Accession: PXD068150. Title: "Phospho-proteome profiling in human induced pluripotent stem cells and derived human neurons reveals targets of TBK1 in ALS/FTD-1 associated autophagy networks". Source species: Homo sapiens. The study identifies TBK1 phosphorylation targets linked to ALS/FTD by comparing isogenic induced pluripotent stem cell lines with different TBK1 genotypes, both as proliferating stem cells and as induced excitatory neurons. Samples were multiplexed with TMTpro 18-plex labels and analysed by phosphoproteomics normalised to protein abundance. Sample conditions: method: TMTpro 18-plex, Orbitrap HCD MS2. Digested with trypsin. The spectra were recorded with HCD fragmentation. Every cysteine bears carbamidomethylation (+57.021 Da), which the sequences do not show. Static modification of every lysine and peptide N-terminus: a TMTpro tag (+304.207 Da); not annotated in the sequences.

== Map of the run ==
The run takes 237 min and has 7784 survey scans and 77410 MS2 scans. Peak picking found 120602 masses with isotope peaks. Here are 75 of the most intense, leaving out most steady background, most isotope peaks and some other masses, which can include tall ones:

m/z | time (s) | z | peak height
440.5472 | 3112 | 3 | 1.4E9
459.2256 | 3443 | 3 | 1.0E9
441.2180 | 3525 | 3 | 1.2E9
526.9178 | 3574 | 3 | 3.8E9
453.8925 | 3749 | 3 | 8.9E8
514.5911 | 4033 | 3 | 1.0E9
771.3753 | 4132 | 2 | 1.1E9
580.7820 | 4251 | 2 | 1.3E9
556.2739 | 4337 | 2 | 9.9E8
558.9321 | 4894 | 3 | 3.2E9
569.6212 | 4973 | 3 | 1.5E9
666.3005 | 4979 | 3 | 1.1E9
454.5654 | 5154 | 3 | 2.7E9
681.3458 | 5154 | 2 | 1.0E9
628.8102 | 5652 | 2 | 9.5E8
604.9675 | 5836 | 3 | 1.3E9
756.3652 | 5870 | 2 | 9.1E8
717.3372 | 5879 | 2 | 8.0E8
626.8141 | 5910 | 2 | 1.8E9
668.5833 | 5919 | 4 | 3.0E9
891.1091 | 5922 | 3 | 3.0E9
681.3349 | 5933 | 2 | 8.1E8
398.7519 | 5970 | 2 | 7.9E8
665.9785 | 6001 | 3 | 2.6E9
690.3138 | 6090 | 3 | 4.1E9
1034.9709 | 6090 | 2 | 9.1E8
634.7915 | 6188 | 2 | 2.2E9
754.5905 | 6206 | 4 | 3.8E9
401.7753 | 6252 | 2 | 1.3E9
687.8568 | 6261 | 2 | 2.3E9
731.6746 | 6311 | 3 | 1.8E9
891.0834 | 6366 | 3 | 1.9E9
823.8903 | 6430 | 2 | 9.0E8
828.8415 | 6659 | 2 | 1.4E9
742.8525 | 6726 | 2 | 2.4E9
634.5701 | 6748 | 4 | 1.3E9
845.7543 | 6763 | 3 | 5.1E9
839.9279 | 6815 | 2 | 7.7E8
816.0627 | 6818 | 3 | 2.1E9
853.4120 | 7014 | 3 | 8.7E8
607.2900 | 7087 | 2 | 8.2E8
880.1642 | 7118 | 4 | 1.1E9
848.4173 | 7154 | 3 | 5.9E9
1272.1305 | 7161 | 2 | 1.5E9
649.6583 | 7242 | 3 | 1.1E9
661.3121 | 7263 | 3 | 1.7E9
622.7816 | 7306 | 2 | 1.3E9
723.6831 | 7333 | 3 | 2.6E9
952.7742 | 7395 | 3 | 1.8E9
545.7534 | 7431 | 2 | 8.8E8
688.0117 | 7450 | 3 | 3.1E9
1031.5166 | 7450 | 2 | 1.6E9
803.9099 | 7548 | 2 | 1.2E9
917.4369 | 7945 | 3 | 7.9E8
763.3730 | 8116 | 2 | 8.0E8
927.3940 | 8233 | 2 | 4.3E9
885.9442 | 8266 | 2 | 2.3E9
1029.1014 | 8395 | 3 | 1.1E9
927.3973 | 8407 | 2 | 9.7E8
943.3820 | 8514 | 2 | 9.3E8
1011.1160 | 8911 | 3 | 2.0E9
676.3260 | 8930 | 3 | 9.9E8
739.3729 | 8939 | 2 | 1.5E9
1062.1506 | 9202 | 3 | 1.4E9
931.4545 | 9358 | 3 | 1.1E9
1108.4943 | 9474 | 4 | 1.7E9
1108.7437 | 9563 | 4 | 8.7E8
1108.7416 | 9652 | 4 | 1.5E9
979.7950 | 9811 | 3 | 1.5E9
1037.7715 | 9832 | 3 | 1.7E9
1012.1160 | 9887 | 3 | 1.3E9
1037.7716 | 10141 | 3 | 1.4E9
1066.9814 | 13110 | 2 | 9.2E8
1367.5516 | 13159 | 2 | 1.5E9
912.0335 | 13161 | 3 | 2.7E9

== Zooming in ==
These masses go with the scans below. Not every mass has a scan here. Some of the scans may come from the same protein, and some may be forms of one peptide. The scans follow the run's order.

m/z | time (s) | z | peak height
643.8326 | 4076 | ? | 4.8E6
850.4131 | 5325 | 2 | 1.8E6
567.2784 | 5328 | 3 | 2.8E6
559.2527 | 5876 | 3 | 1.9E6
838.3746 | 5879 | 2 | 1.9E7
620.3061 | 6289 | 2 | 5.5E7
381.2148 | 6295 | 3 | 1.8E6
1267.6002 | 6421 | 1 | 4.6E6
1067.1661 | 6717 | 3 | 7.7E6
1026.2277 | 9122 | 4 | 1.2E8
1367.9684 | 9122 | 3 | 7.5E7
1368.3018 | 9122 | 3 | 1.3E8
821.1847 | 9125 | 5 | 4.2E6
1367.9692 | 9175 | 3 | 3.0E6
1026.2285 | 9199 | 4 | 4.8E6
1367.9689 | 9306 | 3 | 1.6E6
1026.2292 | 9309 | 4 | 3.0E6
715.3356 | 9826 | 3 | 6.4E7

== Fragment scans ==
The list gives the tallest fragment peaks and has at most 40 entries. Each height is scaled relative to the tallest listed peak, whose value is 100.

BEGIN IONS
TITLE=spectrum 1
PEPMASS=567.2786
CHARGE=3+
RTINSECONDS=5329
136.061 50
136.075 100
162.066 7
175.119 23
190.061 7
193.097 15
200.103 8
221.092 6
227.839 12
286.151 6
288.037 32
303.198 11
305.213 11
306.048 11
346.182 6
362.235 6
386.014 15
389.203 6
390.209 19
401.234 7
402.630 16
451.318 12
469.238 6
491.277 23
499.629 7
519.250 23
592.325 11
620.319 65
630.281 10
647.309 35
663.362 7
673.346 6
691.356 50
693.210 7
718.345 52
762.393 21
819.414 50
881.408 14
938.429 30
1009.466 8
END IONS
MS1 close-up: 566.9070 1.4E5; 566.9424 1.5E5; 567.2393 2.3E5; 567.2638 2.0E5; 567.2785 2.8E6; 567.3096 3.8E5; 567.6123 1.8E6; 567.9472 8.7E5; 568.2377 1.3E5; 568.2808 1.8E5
Sequence: GEEAAGYAQESQR
Confidence in the match: firm, 99%
Not ruled out: -
Source protein: CaM kinase-like vesicle-associated protein (CAMKV, Q8NCB2)
Annotation: 175.119 [y1]; 390.209 [y3]; 519.250 [y4]; 647.309 [y5]; 718.345 [y6]; 881.408 [y7]; 938.429 [y8]; 1009.466 [y9]; 362.235 [b1]; 491.277 [b2]; 620.319 [b3]; 691.356 [b4]; 762.393 [b5]; 819.414 [b6]; 286.151 [y2-NH3]; 630.281 [y5-NH3]; 673.346 [b4-H2O]; 592.325 [a3]; 663.362 [a4]; 193.097 [internal-GY-CO]; 200.103 [internal-AQ]; 221.092 [internal-GY]; 136.075 [Imm-Y]; 305.213 [whole tag]

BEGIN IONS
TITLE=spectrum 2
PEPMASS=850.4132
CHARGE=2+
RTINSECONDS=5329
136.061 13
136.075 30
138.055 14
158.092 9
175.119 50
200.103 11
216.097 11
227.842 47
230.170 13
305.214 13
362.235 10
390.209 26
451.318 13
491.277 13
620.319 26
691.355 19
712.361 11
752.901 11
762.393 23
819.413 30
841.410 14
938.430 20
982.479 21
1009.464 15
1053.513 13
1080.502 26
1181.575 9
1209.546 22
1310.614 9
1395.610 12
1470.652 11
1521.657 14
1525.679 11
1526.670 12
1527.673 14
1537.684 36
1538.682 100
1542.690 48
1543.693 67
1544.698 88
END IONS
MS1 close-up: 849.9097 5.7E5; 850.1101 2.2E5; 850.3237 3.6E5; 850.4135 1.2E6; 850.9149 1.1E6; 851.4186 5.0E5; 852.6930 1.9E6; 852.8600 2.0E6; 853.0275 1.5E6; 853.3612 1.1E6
The same neutral mass as scan 1, in a different charge state and at about the same time. Recurring here: that scan's b3, b4, b5, b6, y1, y3, y8 and y9.
Sequence: GEEAAGYAQESQR
Confidence in the match: firm, 99%
Not ruled out: -
Source protein: CaM kinase-like vesicle-associated protein (CAMKV, Q8NCB2)
Annotation: 175.119 [y1]; 390.209 [y3]; 938.430 [y8]; 1009.464 [y9]; 1080.502 [y10]; 1209.546 [y11]; 362.235 [b1]; 491.277 [b2]; 620.319 [b3]; 691.355 [b4]; 762.393 [b5]; 819.413 [b6]; 982.479 [b7]; 1053.513 [b8]; 1181.575 [b9]; 1310.614 [b10]; 158.092 [y1-NH3]; 841.410 [precursor-H2O²⁺]; 200.103 [internal-AQ]; 216.097 [internal-SQ]; 136.075 [Imm-Y]; 305.214 [whole tag]

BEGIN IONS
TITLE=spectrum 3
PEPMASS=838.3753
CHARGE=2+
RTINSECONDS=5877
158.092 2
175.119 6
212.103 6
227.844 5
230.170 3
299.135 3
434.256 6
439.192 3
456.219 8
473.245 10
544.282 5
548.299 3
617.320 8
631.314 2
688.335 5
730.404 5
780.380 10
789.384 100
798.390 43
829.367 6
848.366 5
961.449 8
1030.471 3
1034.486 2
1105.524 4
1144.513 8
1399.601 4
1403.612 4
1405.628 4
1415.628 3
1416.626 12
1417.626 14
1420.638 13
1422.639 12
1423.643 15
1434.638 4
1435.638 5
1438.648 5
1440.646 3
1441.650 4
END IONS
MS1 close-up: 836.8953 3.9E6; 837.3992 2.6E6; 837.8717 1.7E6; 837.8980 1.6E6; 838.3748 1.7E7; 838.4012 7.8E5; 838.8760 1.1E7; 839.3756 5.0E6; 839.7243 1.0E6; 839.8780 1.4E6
Sequence: ENS[Phospho]LCGSAPNSR
Confidence in the match: firm, 99%
Not ruled out: -
Source protein: DNA excision repair protein ERCC-6-like (ERCC6L, Q2NKX8)
Annotation: 175.119 [y1]; 473.245 [y4]; 544.282 [y5]; 631.314 [y6]; 688.335 [y7]; 848.366 [y8]; 961.449 [y9]; 434.256 [b1]; 548.299 [b2]; 158.092 [y1-NH3]; 456.219 [y4-NH3]; 1030.471 [y10-H3PO4]; 1144.513 [y11-H3PO4]; 617.320 [b3-H3PO4]; 730.404 [b4-H3PO4]; 1034.486 [b7-H3PO4]; 1105.524 [b8-H3PO4]; 789.384 [precursor-H3PO4²⁺]; 829.367 [precursor-H2O²⁺]; 212.103 [internal-PN]; 299.135 [internal-PNS]

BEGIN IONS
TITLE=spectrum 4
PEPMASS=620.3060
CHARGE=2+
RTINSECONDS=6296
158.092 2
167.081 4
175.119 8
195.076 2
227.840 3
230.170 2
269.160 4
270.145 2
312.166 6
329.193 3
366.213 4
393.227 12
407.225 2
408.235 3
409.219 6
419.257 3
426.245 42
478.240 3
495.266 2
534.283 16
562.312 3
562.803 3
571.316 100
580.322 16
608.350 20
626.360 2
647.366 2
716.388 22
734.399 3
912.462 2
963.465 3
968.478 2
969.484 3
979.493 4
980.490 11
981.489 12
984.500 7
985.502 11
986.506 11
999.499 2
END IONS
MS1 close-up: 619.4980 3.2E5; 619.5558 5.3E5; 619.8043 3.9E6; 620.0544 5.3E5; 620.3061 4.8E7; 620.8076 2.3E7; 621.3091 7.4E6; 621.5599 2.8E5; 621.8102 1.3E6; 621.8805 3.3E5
Sequence: NDIS[Phospho]PPGR
Confidence in the match: firm, 99%
Not ruled out: -
Source protein: DNA excision repair protein ERCC-6-like (ERCC6L, Q2NKX8)
Annotation: 175.119 [y1]; 329.193 [y3]; 426.245 [y4]; 419.257 [b1]; 534.283 [b2]; 647.366 [b3]; 158.092 [y1-NH3]; 312.166 [y3-NH3]; 408.235 [y4-H2O]; 409.219 [y4-NH3]; 495.266 [y5-H3PO4]; 608.350 [y6-H3PO4]; 716.388 [b4-H3PO4]; 571.316 [precursor-H3PO4²⁺]

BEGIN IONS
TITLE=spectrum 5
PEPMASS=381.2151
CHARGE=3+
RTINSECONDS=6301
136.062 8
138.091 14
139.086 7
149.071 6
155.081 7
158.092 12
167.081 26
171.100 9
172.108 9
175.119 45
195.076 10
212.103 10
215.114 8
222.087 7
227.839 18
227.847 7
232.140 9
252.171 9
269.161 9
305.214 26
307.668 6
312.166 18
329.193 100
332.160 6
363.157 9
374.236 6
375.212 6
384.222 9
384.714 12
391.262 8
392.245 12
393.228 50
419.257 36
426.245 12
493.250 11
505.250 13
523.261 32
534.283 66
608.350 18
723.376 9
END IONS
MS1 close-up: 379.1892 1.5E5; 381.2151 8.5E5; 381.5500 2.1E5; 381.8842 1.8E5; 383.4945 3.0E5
Relative to scan 4, the neutral mass is about 97.97 Da lighter. Shared peaks include scan 4's b1, b2, y1, y3 and y4.
Sequence: NDIS[Dehydrated]PPGR
Confidence in the match: good, 90%
Not ruled out: -
Source protein: DNA excision repair protein ERCC-6-like (ERCC6L, Q2NKX8)
Annotation: 175.119 [y1]; 232.140 [y2]; 329.193 [y3]; 426.245 [y4]; 608.350 [y6]; 723.376 [y7]; 419.257 [b1]; 534.283 [b2]; 158.092 [y1-NH3]; 215.114 [y2-NH3]; 312.166 [y3-NH3]; 391.262 [a1]; 375.212 [precursor-H2O³⁺]; 139.086 [internal-S[Dehydrated]P-CO]; 149.071 [internal-S[Dehydrated]P-H2O]; 155.081 [internal-PG]; 167.081 [internal-S[Dehydrated]P]; 305.214 [whole tag]

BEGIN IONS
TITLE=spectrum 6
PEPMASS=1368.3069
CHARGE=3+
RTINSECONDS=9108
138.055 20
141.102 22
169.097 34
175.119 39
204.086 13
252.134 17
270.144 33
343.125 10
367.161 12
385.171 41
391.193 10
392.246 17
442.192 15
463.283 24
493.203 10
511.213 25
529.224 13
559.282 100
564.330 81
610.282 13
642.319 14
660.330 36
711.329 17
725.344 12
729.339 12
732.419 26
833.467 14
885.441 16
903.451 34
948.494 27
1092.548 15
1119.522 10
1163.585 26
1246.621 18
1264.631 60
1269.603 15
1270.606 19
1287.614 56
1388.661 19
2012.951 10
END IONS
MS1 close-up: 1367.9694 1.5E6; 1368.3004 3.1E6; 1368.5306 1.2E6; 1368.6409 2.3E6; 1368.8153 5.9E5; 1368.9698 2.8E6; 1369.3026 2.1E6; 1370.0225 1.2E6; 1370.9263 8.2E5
Sequence: SATPATDGSATPATDGSVT[Phospho]PATDGSITPATDGSVTPATDR as its M+1 isotope
Confidence in the match: tentative, 40%
Not ruled out: SATPATDGSATPATDGS[Phospho]VTPATDGSITPATDGSVTPATDR as its M+1 isotope [speculative, 20%]; SATPATDGSATPAT[Phospho]DGSVTPATDGSITPATDGSVTPATDR as its M+1 isotope [speculative, 10%]; SATPATDGSATPATDGSVTPATDGS[Phospho]ITPATDGSVTPATDR as its M+1 isotope [speculative, 10%]; anything else [speculative, 20%]
Localization is not certain.
Source protein: CaM kinase-like vesicle-associated protein (CAMKV, Q8NCB2)
Annotation (first sequence): 175.119 [y1]; 391.193 [y3]; 559.282 [y5]; 660.330 [y6]; 903.451 [y9]; 1119.522 [y11]; 1287.614 [y13]; 1388.661 [y14]; 392.246 [b1]; 463.283 [b2]; 564.330 [b3]; 732.419 [b5]; 833.467 [b6]; 948.494 [b7]; 1092.548 [b9]; 1163.585 [b10]; 1264.631 [b11]; 642.319 [y6-H2O]; 885.441 [y9-H2O]; 1269.603 [y13-H2O]; 2012.951 [y21-NH3]; 1246.621 [b11-H2O]; 141.102 [internal-PA-CO]; 169.097 [internal-PA]; 252.134 [internal-ATP-H2O]; 270.144 [internal-ATP]; 385.171 [internal-PATD]; 442.192 [internal-PATDG]; 529.224 [internal-PATDGS]; 1270.606 [y13-H2O 13C]

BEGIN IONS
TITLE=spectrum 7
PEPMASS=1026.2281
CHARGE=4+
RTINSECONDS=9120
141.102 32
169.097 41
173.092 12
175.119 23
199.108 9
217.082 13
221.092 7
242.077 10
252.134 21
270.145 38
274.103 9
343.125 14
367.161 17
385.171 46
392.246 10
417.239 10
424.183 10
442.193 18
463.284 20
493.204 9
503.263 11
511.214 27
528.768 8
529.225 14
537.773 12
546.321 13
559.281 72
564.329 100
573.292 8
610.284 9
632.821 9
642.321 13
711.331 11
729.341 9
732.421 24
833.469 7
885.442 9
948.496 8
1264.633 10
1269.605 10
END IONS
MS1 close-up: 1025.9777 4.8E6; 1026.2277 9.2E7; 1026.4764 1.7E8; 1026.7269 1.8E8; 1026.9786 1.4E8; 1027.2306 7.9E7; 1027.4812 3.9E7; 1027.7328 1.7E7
Sequence: SATPATDGSATPATDGSVTPATDGSITPATDGSVT[Phospho]PATDR
Confidence in the match: good, 85%
Not ruled out: anything else [speculative, 15%]
Source protein: CaM kinase-like vesicle-associated protein (CAMKV, Q8NCB2)
Annotation: 175.119 [y1]; 559.281 [y5]; 392.246 [b1]; 463.284 [b2]; 564.329 [b3]; 732.421 [b5]; 833.469 [b6]; 948.496 [b7]; 1264.633 [b11]; 642.321 [y6-H3PO4]; 885.442 [y9-H3PO4]; 1269.605 [y13-H3PO4]; 546.321 [b3-H2O]; 141.102 [internal-PA-CO]; 169.097 [internal-PA]; 173.092 [internal-AT]; 199.108 [internal-TP]; 217.082 [internal-TD]; 252.134 [internal-ATP-H2O]; 270.145 [internal-ATP]; 274.103 [internal-TDG]; 385.171 [internal-PATD]; 442.193 [internal-PATDG]; 529.225 [internal-PATDGS]

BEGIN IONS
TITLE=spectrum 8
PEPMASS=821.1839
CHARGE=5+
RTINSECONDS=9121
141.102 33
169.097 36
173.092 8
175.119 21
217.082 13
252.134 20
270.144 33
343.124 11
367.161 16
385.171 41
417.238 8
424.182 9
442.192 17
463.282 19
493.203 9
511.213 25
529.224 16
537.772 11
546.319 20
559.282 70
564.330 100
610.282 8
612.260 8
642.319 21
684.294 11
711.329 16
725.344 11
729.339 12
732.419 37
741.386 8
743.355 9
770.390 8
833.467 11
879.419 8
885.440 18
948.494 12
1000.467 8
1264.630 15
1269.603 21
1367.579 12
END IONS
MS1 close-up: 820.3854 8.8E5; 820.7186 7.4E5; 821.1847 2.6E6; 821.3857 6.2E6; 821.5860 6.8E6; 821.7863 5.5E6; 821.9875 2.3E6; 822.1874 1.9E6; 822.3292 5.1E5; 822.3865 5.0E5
Same neutral mass as scan 7, at another charge and at about the same time. The peaks in common include scan 7's b2, b3, b5, b6, b7, b11, y1 and y5.
Sequence: SATPATDGSATPATDGSVTPATDGSITPATDGSVT[Phospho]PATDR
Confidence in the match: good, 90%
Not ruled out: -
Source protein: CaM kinase-like vesicle-associated protein (CAMKV, Q8NCB2)
Annotation: 175.119 [y1]; 559.282 [y5]; 1367.579 [y13]; 684.294 [y13²⁺]; 463.282 [b2]; 564.330 [b3]; 732.419 [b5]; 833.467 [b6]; 948.494 [b7]; 1264.630 [b11]; 642.319 [y6-H3PO4]; 741.386 [y7-H3PO4]; 885.440 [y9-H3PO4]; 1000.467 [y10-H3PO4]; 1269.603 [y13-H3PO4]; 546.319 [b3-H2O]; 141.102 [internal-PA-CO]; 169.097 [internal-PA]; 173.092 [internal-AT]; 217.082 [internal-TD]; 252.134 [internal-ATP-H2O]; 270.144 [internal-ATP]; 385.171 [internal-PATD]; 442.192 [internal-PATDG]; 529.224 [internal-PATDGS]

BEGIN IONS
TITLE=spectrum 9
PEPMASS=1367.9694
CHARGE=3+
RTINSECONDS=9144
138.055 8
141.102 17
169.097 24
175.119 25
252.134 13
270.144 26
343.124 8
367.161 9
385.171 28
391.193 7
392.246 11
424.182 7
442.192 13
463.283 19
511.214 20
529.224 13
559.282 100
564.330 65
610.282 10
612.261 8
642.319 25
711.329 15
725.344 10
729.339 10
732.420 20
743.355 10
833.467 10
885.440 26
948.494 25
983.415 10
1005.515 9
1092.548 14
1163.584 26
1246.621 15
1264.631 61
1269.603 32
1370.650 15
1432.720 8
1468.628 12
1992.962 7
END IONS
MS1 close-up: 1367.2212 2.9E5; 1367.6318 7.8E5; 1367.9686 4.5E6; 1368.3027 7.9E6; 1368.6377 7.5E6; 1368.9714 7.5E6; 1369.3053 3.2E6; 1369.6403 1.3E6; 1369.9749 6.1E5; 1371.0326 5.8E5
The same neutral mass as scan 7, at another charge and at about the same time. Recurring here: that scan's b2, b3, b5, b6, b7, b11, y1 and y5.
Sequence: SATPATDGSATPATDGSVTPATDGSITPATDGSVT[Phospho]PATDR
Confidence in the match: good, 85%
Not ruled out: anything else [speculative, 15%]
Source protein: CaM kinase-like vesicle-associated protein (CAMKV, Q8NCB2)
Annotation: 175.119 [y1]; 391.193 [y3]; 559.282 [y5]; 983.415 [y9]; 1468.628 [y14]; 392.246 [b1]; 463.283 [b2]; 564.330 [b3]; 732.420 [b5]; 833.467 [b6]; 948.494 [b7]; 1005.515 [b8]; 1092.548 [b9]; 1163.584 [b10]; 1264.631 [b11]; 1432.720 [b13]; 1992.962 [b19]; 642.319 [y6-H3PO4]; 885.440 [y9-H3PO4]; 1269.603 [y13-H3PO4]; 1370.650 [y14-H3PO4]; 1246.621 [b11-H2O]; 141.102 [internal-PA-CO]; 169.097 [internal-PA]; 252.134 [internal-ATP-H2O]; 270.144 [internal-ATP]; 385.171 [internal-PATD]; 442.192 [internal-PATDG]; 529.224 [internal-PATDGS]

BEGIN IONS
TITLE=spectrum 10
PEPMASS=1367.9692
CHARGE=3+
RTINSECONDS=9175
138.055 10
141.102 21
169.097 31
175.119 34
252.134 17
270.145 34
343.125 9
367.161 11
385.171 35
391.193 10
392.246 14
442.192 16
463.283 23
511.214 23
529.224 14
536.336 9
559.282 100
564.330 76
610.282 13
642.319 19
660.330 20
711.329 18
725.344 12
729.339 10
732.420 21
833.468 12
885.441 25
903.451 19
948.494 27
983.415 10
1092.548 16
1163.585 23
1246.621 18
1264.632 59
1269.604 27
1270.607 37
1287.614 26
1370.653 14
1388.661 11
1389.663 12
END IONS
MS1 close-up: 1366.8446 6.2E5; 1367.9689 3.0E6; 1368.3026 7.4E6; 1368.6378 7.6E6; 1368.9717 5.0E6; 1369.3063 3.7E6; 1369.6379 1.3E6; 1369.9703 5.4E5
Sequence: SATPATDGSATPATDGSVT[Phospho]PATDGSITPATDGSVTPATDR
Confidence in the match: speculative, 15%
Not ruled out: SATPATDGSATPATDGSVTPATDGSITPATDGSVT[Phospho]PATDR [speculative, 15%]; SATPATDGSATPATDGSVTPATDGSITPATDGS[Phospho]VTPATDR [speculative, 15%]; SATPATDGSATPATDGSVTPATDGS[Phospho]ITPATDGSVTPATDR [speculative, 10%]; anything else [tentative, 45%]
Localization is not certain.
Source protein: CaM kinase-like vesicle-associated protein (CAMKV, Q8NCB2), if the peptide is right
Annotation (first sequence): 175.119 [y1]; 391.193 [y3]; 559.282 [y5]; 660.330 [y6]; 903.451 [y9]; 1287.614 [y13]; 1388.661 [y14]; 392.246 [b1]; 463.283 [b2]; 564.330 [b3]; 732.420 [b5]; 833.468 [b6]; 948.494 [b7]; 1092.548 [b9]; 1163.585 [b10]; 1264.632 [b11]; 642.319 [y6-H2O]; 885.441 [y9-H2O]; 1269.604 [y13-H2O]; 1370.653 [y14-H2O]; 1246.621 [b11-H2O]; 536.336 [a3]; 141.102 [internal-PA-CO]; 169.097 [internal-PA]; 252.134 [internal-ATP-H2O]; 270.145 [internal-ATP]; 385.171 [internal-PATD]; 442.192 [internal-PATDG]; 529.224 [internal-PATDGS]; 1270.607 [y13-H2O 13C]; 1389.663 [y14 13C]

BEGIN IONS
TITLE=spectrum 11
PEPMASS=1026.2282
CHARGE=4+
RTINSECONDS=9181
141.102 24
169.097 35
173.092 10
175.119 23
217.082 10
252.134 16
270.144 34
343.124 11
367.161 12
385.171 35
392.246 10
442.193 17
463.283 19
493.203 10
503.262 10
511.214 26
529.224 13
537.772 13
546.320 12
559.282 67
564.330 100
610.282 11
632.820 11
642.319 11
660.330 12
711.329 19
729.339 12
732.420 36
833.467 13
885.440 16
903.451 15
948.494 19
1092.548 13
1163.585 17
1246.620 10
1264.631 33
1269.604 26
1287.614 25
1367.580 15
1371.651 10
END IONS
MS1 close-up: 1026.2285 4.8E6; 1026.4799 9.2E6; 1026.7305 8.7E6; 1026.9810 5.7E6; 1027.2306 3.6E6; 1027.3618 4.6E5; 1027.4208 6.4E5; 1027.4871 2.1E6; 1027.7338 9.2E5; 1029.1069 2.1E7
Sequence: SATPATDGSATPATDGSVTPATDGSITPAT[Phospho]DGSVTPATDR
Confidence in the match: speculative, 20%
Not ruled out: SATPATDGSATPATDGSVT[Phospho]PATDGSITPATDGSVTPATDR [speculative, 15%]; SATPATDGSATPATDGSVTPATDGSITPATDGS[Phospho]VTPATDR [speculative, 15%]; SATPATDGSATPATDGSVTPATDGSIT[Phospho]PATDGSVTPATDR [speculative, 10%]; anything else [tentative, 40%]
Localization is not certain.
Source protein: CaM kinase-like vesicle-associated protein (CAMKV, Q8NCB2), if the peptide is right
Annotation (first sequence): 175.119 [y1]; 559.282 [y5]; 660.330 [y6]; 903.451 [y9]; 1367.580 [y13]; 392.246 [b1]; 463.283 [b2]; 564.330 [b3]; 732.420 [b5]; 833.467 [b6]; 948.494 [b7]; 1092.548 [b9]; 1163.585 [b10]; 1264.631 [b11]; 642.319 [y6-H2O]; 885.440 [y9-H2O]; 1269.604 [y13-H3PO4]; 546.320 [b3-H2O]; 1246.620 [b11-H2O]; 141.102 [internal-PA-CO]; 169.097 [internal-PA]; 173.092 [internal-AT]; 217.082 [internal-TD]; 252.134 [internal-ATP-H2O]; 270.144 [internal-ATP]; 385.171 [internal-PATD]; 442.193 [internal-PATDG]; 529.224 [internal-PATDGS]

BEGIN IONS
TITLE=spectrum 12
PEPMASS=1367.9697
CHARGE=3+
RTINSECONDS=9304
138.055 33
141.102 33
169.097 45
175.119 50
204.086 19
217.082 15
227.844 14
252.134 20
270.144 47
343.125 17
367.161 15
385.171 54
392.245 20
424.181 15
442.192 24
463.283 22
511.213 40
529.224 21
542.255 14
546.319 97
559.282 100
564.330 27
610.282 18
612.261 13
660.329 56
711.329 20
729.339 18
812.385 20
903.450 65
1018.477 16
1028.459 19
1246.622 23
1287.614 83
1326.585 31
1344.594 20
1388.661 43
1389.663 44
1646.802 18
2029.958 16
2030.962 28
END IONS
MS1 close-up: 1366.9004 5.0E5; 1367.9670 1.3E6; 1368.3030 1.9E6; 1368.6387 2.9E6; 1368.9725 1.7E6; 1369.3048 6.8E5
Same precursor as scan 9, but 3 min later. A modification may sit on another residue here, which would move the fragments between the two sites. Recurring here: that scan's b1, b2, y1 and y5.
Sequence: SAT[Phospho]PATDGSATPATDGSVTPATDGSITPATDGSVTPATDR
Confidence in the match: good, 85%
Not ruled out: SATPAT[Phospho]DGSATPATDGSVTPATDGSITPATDGSVTPATDR [speculative, 5%]
Localization is not certain.
Source protein: CaM kinase-like vesicle-associated protein (CAMKV, Q8NCB2)
Annotation (first sequence): 175.119 [y1]; 559.282 [y5]; 660.329 [y6]; 903.450 [y9]; 1018.477 [y10]; 1287.614 [y13]; 1388.661 [y14]; 2029.958 [y21]; 392.245 [b1]; 463.283 [b2]; 812.385 [b5]; 1028.459 [b7]; 1344.594 [b11]; 542.255 [y5-NH3]; 546.319 [b3-H3PO4]; 1246.622 [b11-H3PO4]; 1326.585 [b11-H2O]; 141.102 [internal-PA-CO]; 169.097 [internal-PA]; 217.082 [internal-TD]; 252.134 [internal-PAT-H2O]; 270.144 [internal-PAT]; 385.171 [internal-PATD]; 442.192 [internal-PATDG]; 529.224 [internal-PATDGS]; 1389.663 [y14 13C]; 2030.962 [y21 13C]

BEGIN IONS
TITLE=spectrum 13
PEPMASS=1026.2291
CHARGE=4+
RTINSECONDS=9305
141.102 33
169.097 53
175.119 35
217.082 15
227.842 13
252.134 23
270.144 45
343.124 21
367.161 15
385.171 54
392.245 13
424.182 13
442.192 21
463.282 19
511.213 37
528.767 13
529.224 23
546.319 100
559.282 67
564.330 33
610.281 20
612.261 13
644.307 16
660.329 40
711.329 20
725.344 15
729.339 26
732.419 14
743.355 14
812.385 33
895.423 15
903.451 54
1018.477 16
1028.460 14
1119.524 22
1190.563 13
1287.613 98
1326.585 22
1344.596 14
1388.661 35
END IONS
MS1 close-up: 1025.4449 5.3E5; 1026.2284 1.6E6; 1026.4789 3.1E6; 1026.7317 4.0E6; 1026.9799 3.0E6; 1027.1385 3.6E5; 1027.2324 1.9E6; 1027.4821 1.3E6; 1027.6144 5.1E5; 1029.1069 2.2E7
Sequence: SATPAT[Phospho]DGSATPATDGSVTPATDGSITPATDGSVTPATDR
Confidence in the match: tentative, 40%
Not ruled out: SAT[Phospho]PATDGSATPATDGSVTPATDGSITPATDGSVTPATDR [speculative, 35%]; SATPATDGS[Phospho]ATPATDGSVTPATDGSITPATDGSVTPATDR [speculative, 10%]; anything else [speculative, 15%]
Localization is not certain.
Source protein: CaM kinase-like vesicle-associated protein (CAMKV, Q8NCB2)
Annotation (first sequence): 175.119 [y1]; 559.282 [y5]; 660.329 [y6]; 903.451 [y9]; 1018.477 [y10]; 1119.524 [y11]; 1190.563 [y12]; 1287.613 [y13]; 644.307 [y13²⁺]; 1388.661 [y14]; 392.245 [b1]; 463.282 [b2]; 564.330 [b3]; 732.419 [b5]; 1028.460 [b7]; 1344.596 [b11]; 546.319 [b3-H2O]; 895.423 [b6-H2O]; 1326.585 [b11-H2O]; 141.102 [internal-PA-CO]; 169.097 [internal-PA]; 217.082 [internal-TD]; 252.134 [internal-ATP-H2O]; 270.144 [internal-ATP]; 385.171 [internal-PATD]; 442.192 [internal-PATDG]; 529.224 [internal-PATDGS]

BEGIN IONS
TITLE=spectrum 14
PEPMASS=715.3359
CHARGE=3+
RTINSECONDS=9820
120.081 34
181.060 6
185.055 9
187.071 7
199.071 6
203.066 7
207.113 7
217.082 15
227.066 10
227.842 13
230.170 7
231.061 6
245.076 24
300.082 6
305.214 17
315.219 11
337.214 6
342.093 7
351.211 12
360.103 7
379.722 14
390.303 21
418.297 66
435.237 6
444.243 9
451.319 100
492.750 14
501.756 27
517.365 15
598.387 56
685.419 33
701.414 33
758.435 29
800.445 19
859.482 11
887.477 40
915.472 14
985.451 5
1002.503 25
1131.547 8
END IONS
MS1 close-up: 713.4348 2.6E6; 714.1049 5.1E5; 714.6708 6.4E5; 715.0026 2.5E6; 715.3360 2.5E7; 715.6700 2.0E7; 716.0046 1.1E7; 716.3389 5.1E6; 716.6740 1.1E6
Sequence: IVS[Phospho]DGEDEDDSFK
Confidence in the match: firm, 99%
Not ruled out: -
Source protein: DNA excision repair protein ERCC-6-like (ERCC6L, Q2NKX8)
Annotation: 451.319 [y1]; 598.387 [y2]; 685.419 [y3]; 800.445 [y4]; 915.472 [y5]; 418.297 [b1]; 517.365 [b2]; 985.451 [b6]; 701.414 [b4-H3PO4]; 758.435 [b5-H3PO4]; 887.477 [b6-H3PO4]; 1002.503 [b7-H3PO4]; 1131.547 [b8-H3PO4]; 390.303 [a1]; 185.055 [internal-DS-H2O]; 187.071 [internal-GE]; 203.066 [internal-DS]; 217.082 [internal-ED-CO]; 227.066 [internal-ED-H2O]; 231.061 [internal-DD]; 245.076 [internal-ED]; 342.093 [internal-DED-H2O]; 360.103 [internal-DED]; 120.081 [Imm-F]; 305.214 [whole tag]

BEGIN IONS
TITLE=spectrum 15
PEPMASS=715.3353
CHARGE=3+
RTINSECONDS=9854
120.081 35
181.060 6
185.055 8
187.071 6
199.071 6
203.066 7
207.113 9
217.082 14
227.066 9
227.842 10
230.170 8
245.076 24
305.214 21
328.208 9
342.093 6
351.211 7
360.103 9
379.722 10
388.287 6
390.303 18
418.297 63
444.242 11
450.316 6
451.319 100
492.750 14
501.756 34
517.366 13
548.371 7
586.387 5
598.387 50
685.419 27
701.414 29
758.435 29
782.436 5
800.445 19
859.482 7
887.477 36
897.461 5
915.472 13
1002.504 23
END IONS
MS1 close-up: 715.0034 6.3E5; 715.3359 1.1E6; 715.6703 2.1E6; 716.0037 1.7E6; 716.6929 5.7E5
The same precursor as scan 14. The peaks in common include scan 14's b1, b2, y1, y2, y3, y4 and y5.
Sequence: IVS[Phospho]DGEDEDDSFK
Confidence in the match: firm, 99%
Not ruled out: -
Source protein: DNA excision repair protein ERCC-6-like (ERCC6L, Q2NKX8)
Annotation: 451.319 [y1]; 598.387 [y2]; 685.419 [y3]; 800.445 [y4]; 915.472 [y5]; 418.297 [b1]; 517.366 [b2]; 782.436 [y4-H2O]; 897.461 [y5-H2O]; 586.387 [b3-H3PO4]; 701.414 [b4-H3PO4]; 758.435 [b5-H3PO4]; 887.477 [b6-H3PO4]; 1002.504 [b7-H3PO4]; 390.303 [a1]; 185.055 [internal-DS-H2O]; 187.071 [internal-GE]; 203.066 [internal-DS]; 217.082 [internal-ED-CO]; 227.066 [internal-ED-H2O]; 245.076 [internal-ED]; 342.093 [internal-DED-H2O]; 360.103 [internal-DED]; 120.081 [Imm-F]; 305.214 [whole tag]

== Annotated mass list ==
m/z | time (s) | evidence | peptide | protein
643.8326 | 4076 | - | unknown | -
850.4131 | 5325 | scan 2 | GEEAAGYAQESQR | CAMKV
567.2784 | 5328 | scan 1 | GEEAAGYAQESQR | CAMKV
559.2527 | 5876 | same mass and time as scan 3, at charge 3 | ENS[Phospho]LCGSAPNSR | ERCC6L
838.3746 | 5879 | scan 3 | ENS[Phospho]LCGSAPNSR | ERCC6L
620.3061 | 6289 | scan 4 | NDIS[Phospho]PPGR | ERCC6L
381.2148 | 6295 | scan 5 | NDIS[Dehydrated]PPGR | ERCC6L
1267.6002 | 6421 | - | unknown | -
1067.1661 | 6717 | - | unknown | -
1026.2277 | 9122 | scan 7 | SATPATDGSATPATDGSVTPATDGSITPATDGSVT[Phospho]PATDR | CAMKV
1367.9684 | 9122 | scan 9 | SATPATDGSATPATDGSVTPATDGSITPATDGSVT[Phospho]PATDR | CAMKV
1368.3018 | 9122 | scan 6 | SATPATDGSATPATDGSVT[Phospho]PATDGSITPATDGSVTPATDR as its M+1 isotope (site uncertain) | CAMKV
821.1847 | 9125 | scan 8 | SATPATDGSATPATDGSVTPATDGSITPATDGSVT[Phospho]PATDR | CAMKV
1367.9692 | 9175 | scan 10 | SATPATDGSATPATDGSVT[Phospho]PATDGSITPATDGSVTPATDR (only a guess) | CAMKV, if the peptide is right
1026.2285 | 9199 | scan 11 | SATPATDGSATPATDGSVTPATDGSITPAT[Phospho]DGSVTPATDR (only a guess) | CAMKV, if the peptide is right
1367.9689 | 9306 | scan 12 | SAT[Phospho]PATDGSATPATDGSVTPATDGSITPATDGSVTPATDR (site uncertain) | CAMKV
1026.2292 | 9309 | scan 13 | SATPAT[Phospho]DGSATPATDGSVTPATDGSITPATDGSVTPATDR (site uncertain) | CAMKV
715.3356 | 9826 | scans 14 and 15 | IVS[Phospho]DGEDEDDSFK | ERCC6L

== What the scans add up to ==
- Scans 1, 2, 6, 7, 8, 9, 12 and 13: 2 peptides of CaM kinase-like vesicle-associated protein (CAMKV, Q8NCB2). These scans cover residues 385-424 and 485-497 of its 501 residues. Scans 10 and 11 may belong here too.
- Scans 3, 4, 5, 14 and 15: 3 peptides of DNA excision repair protein ERCC-6-like (ERCC6L, Q2NKX8). These scans cover residues 978-989, 1026-1038 and 1066-1073 of its 1250 residues.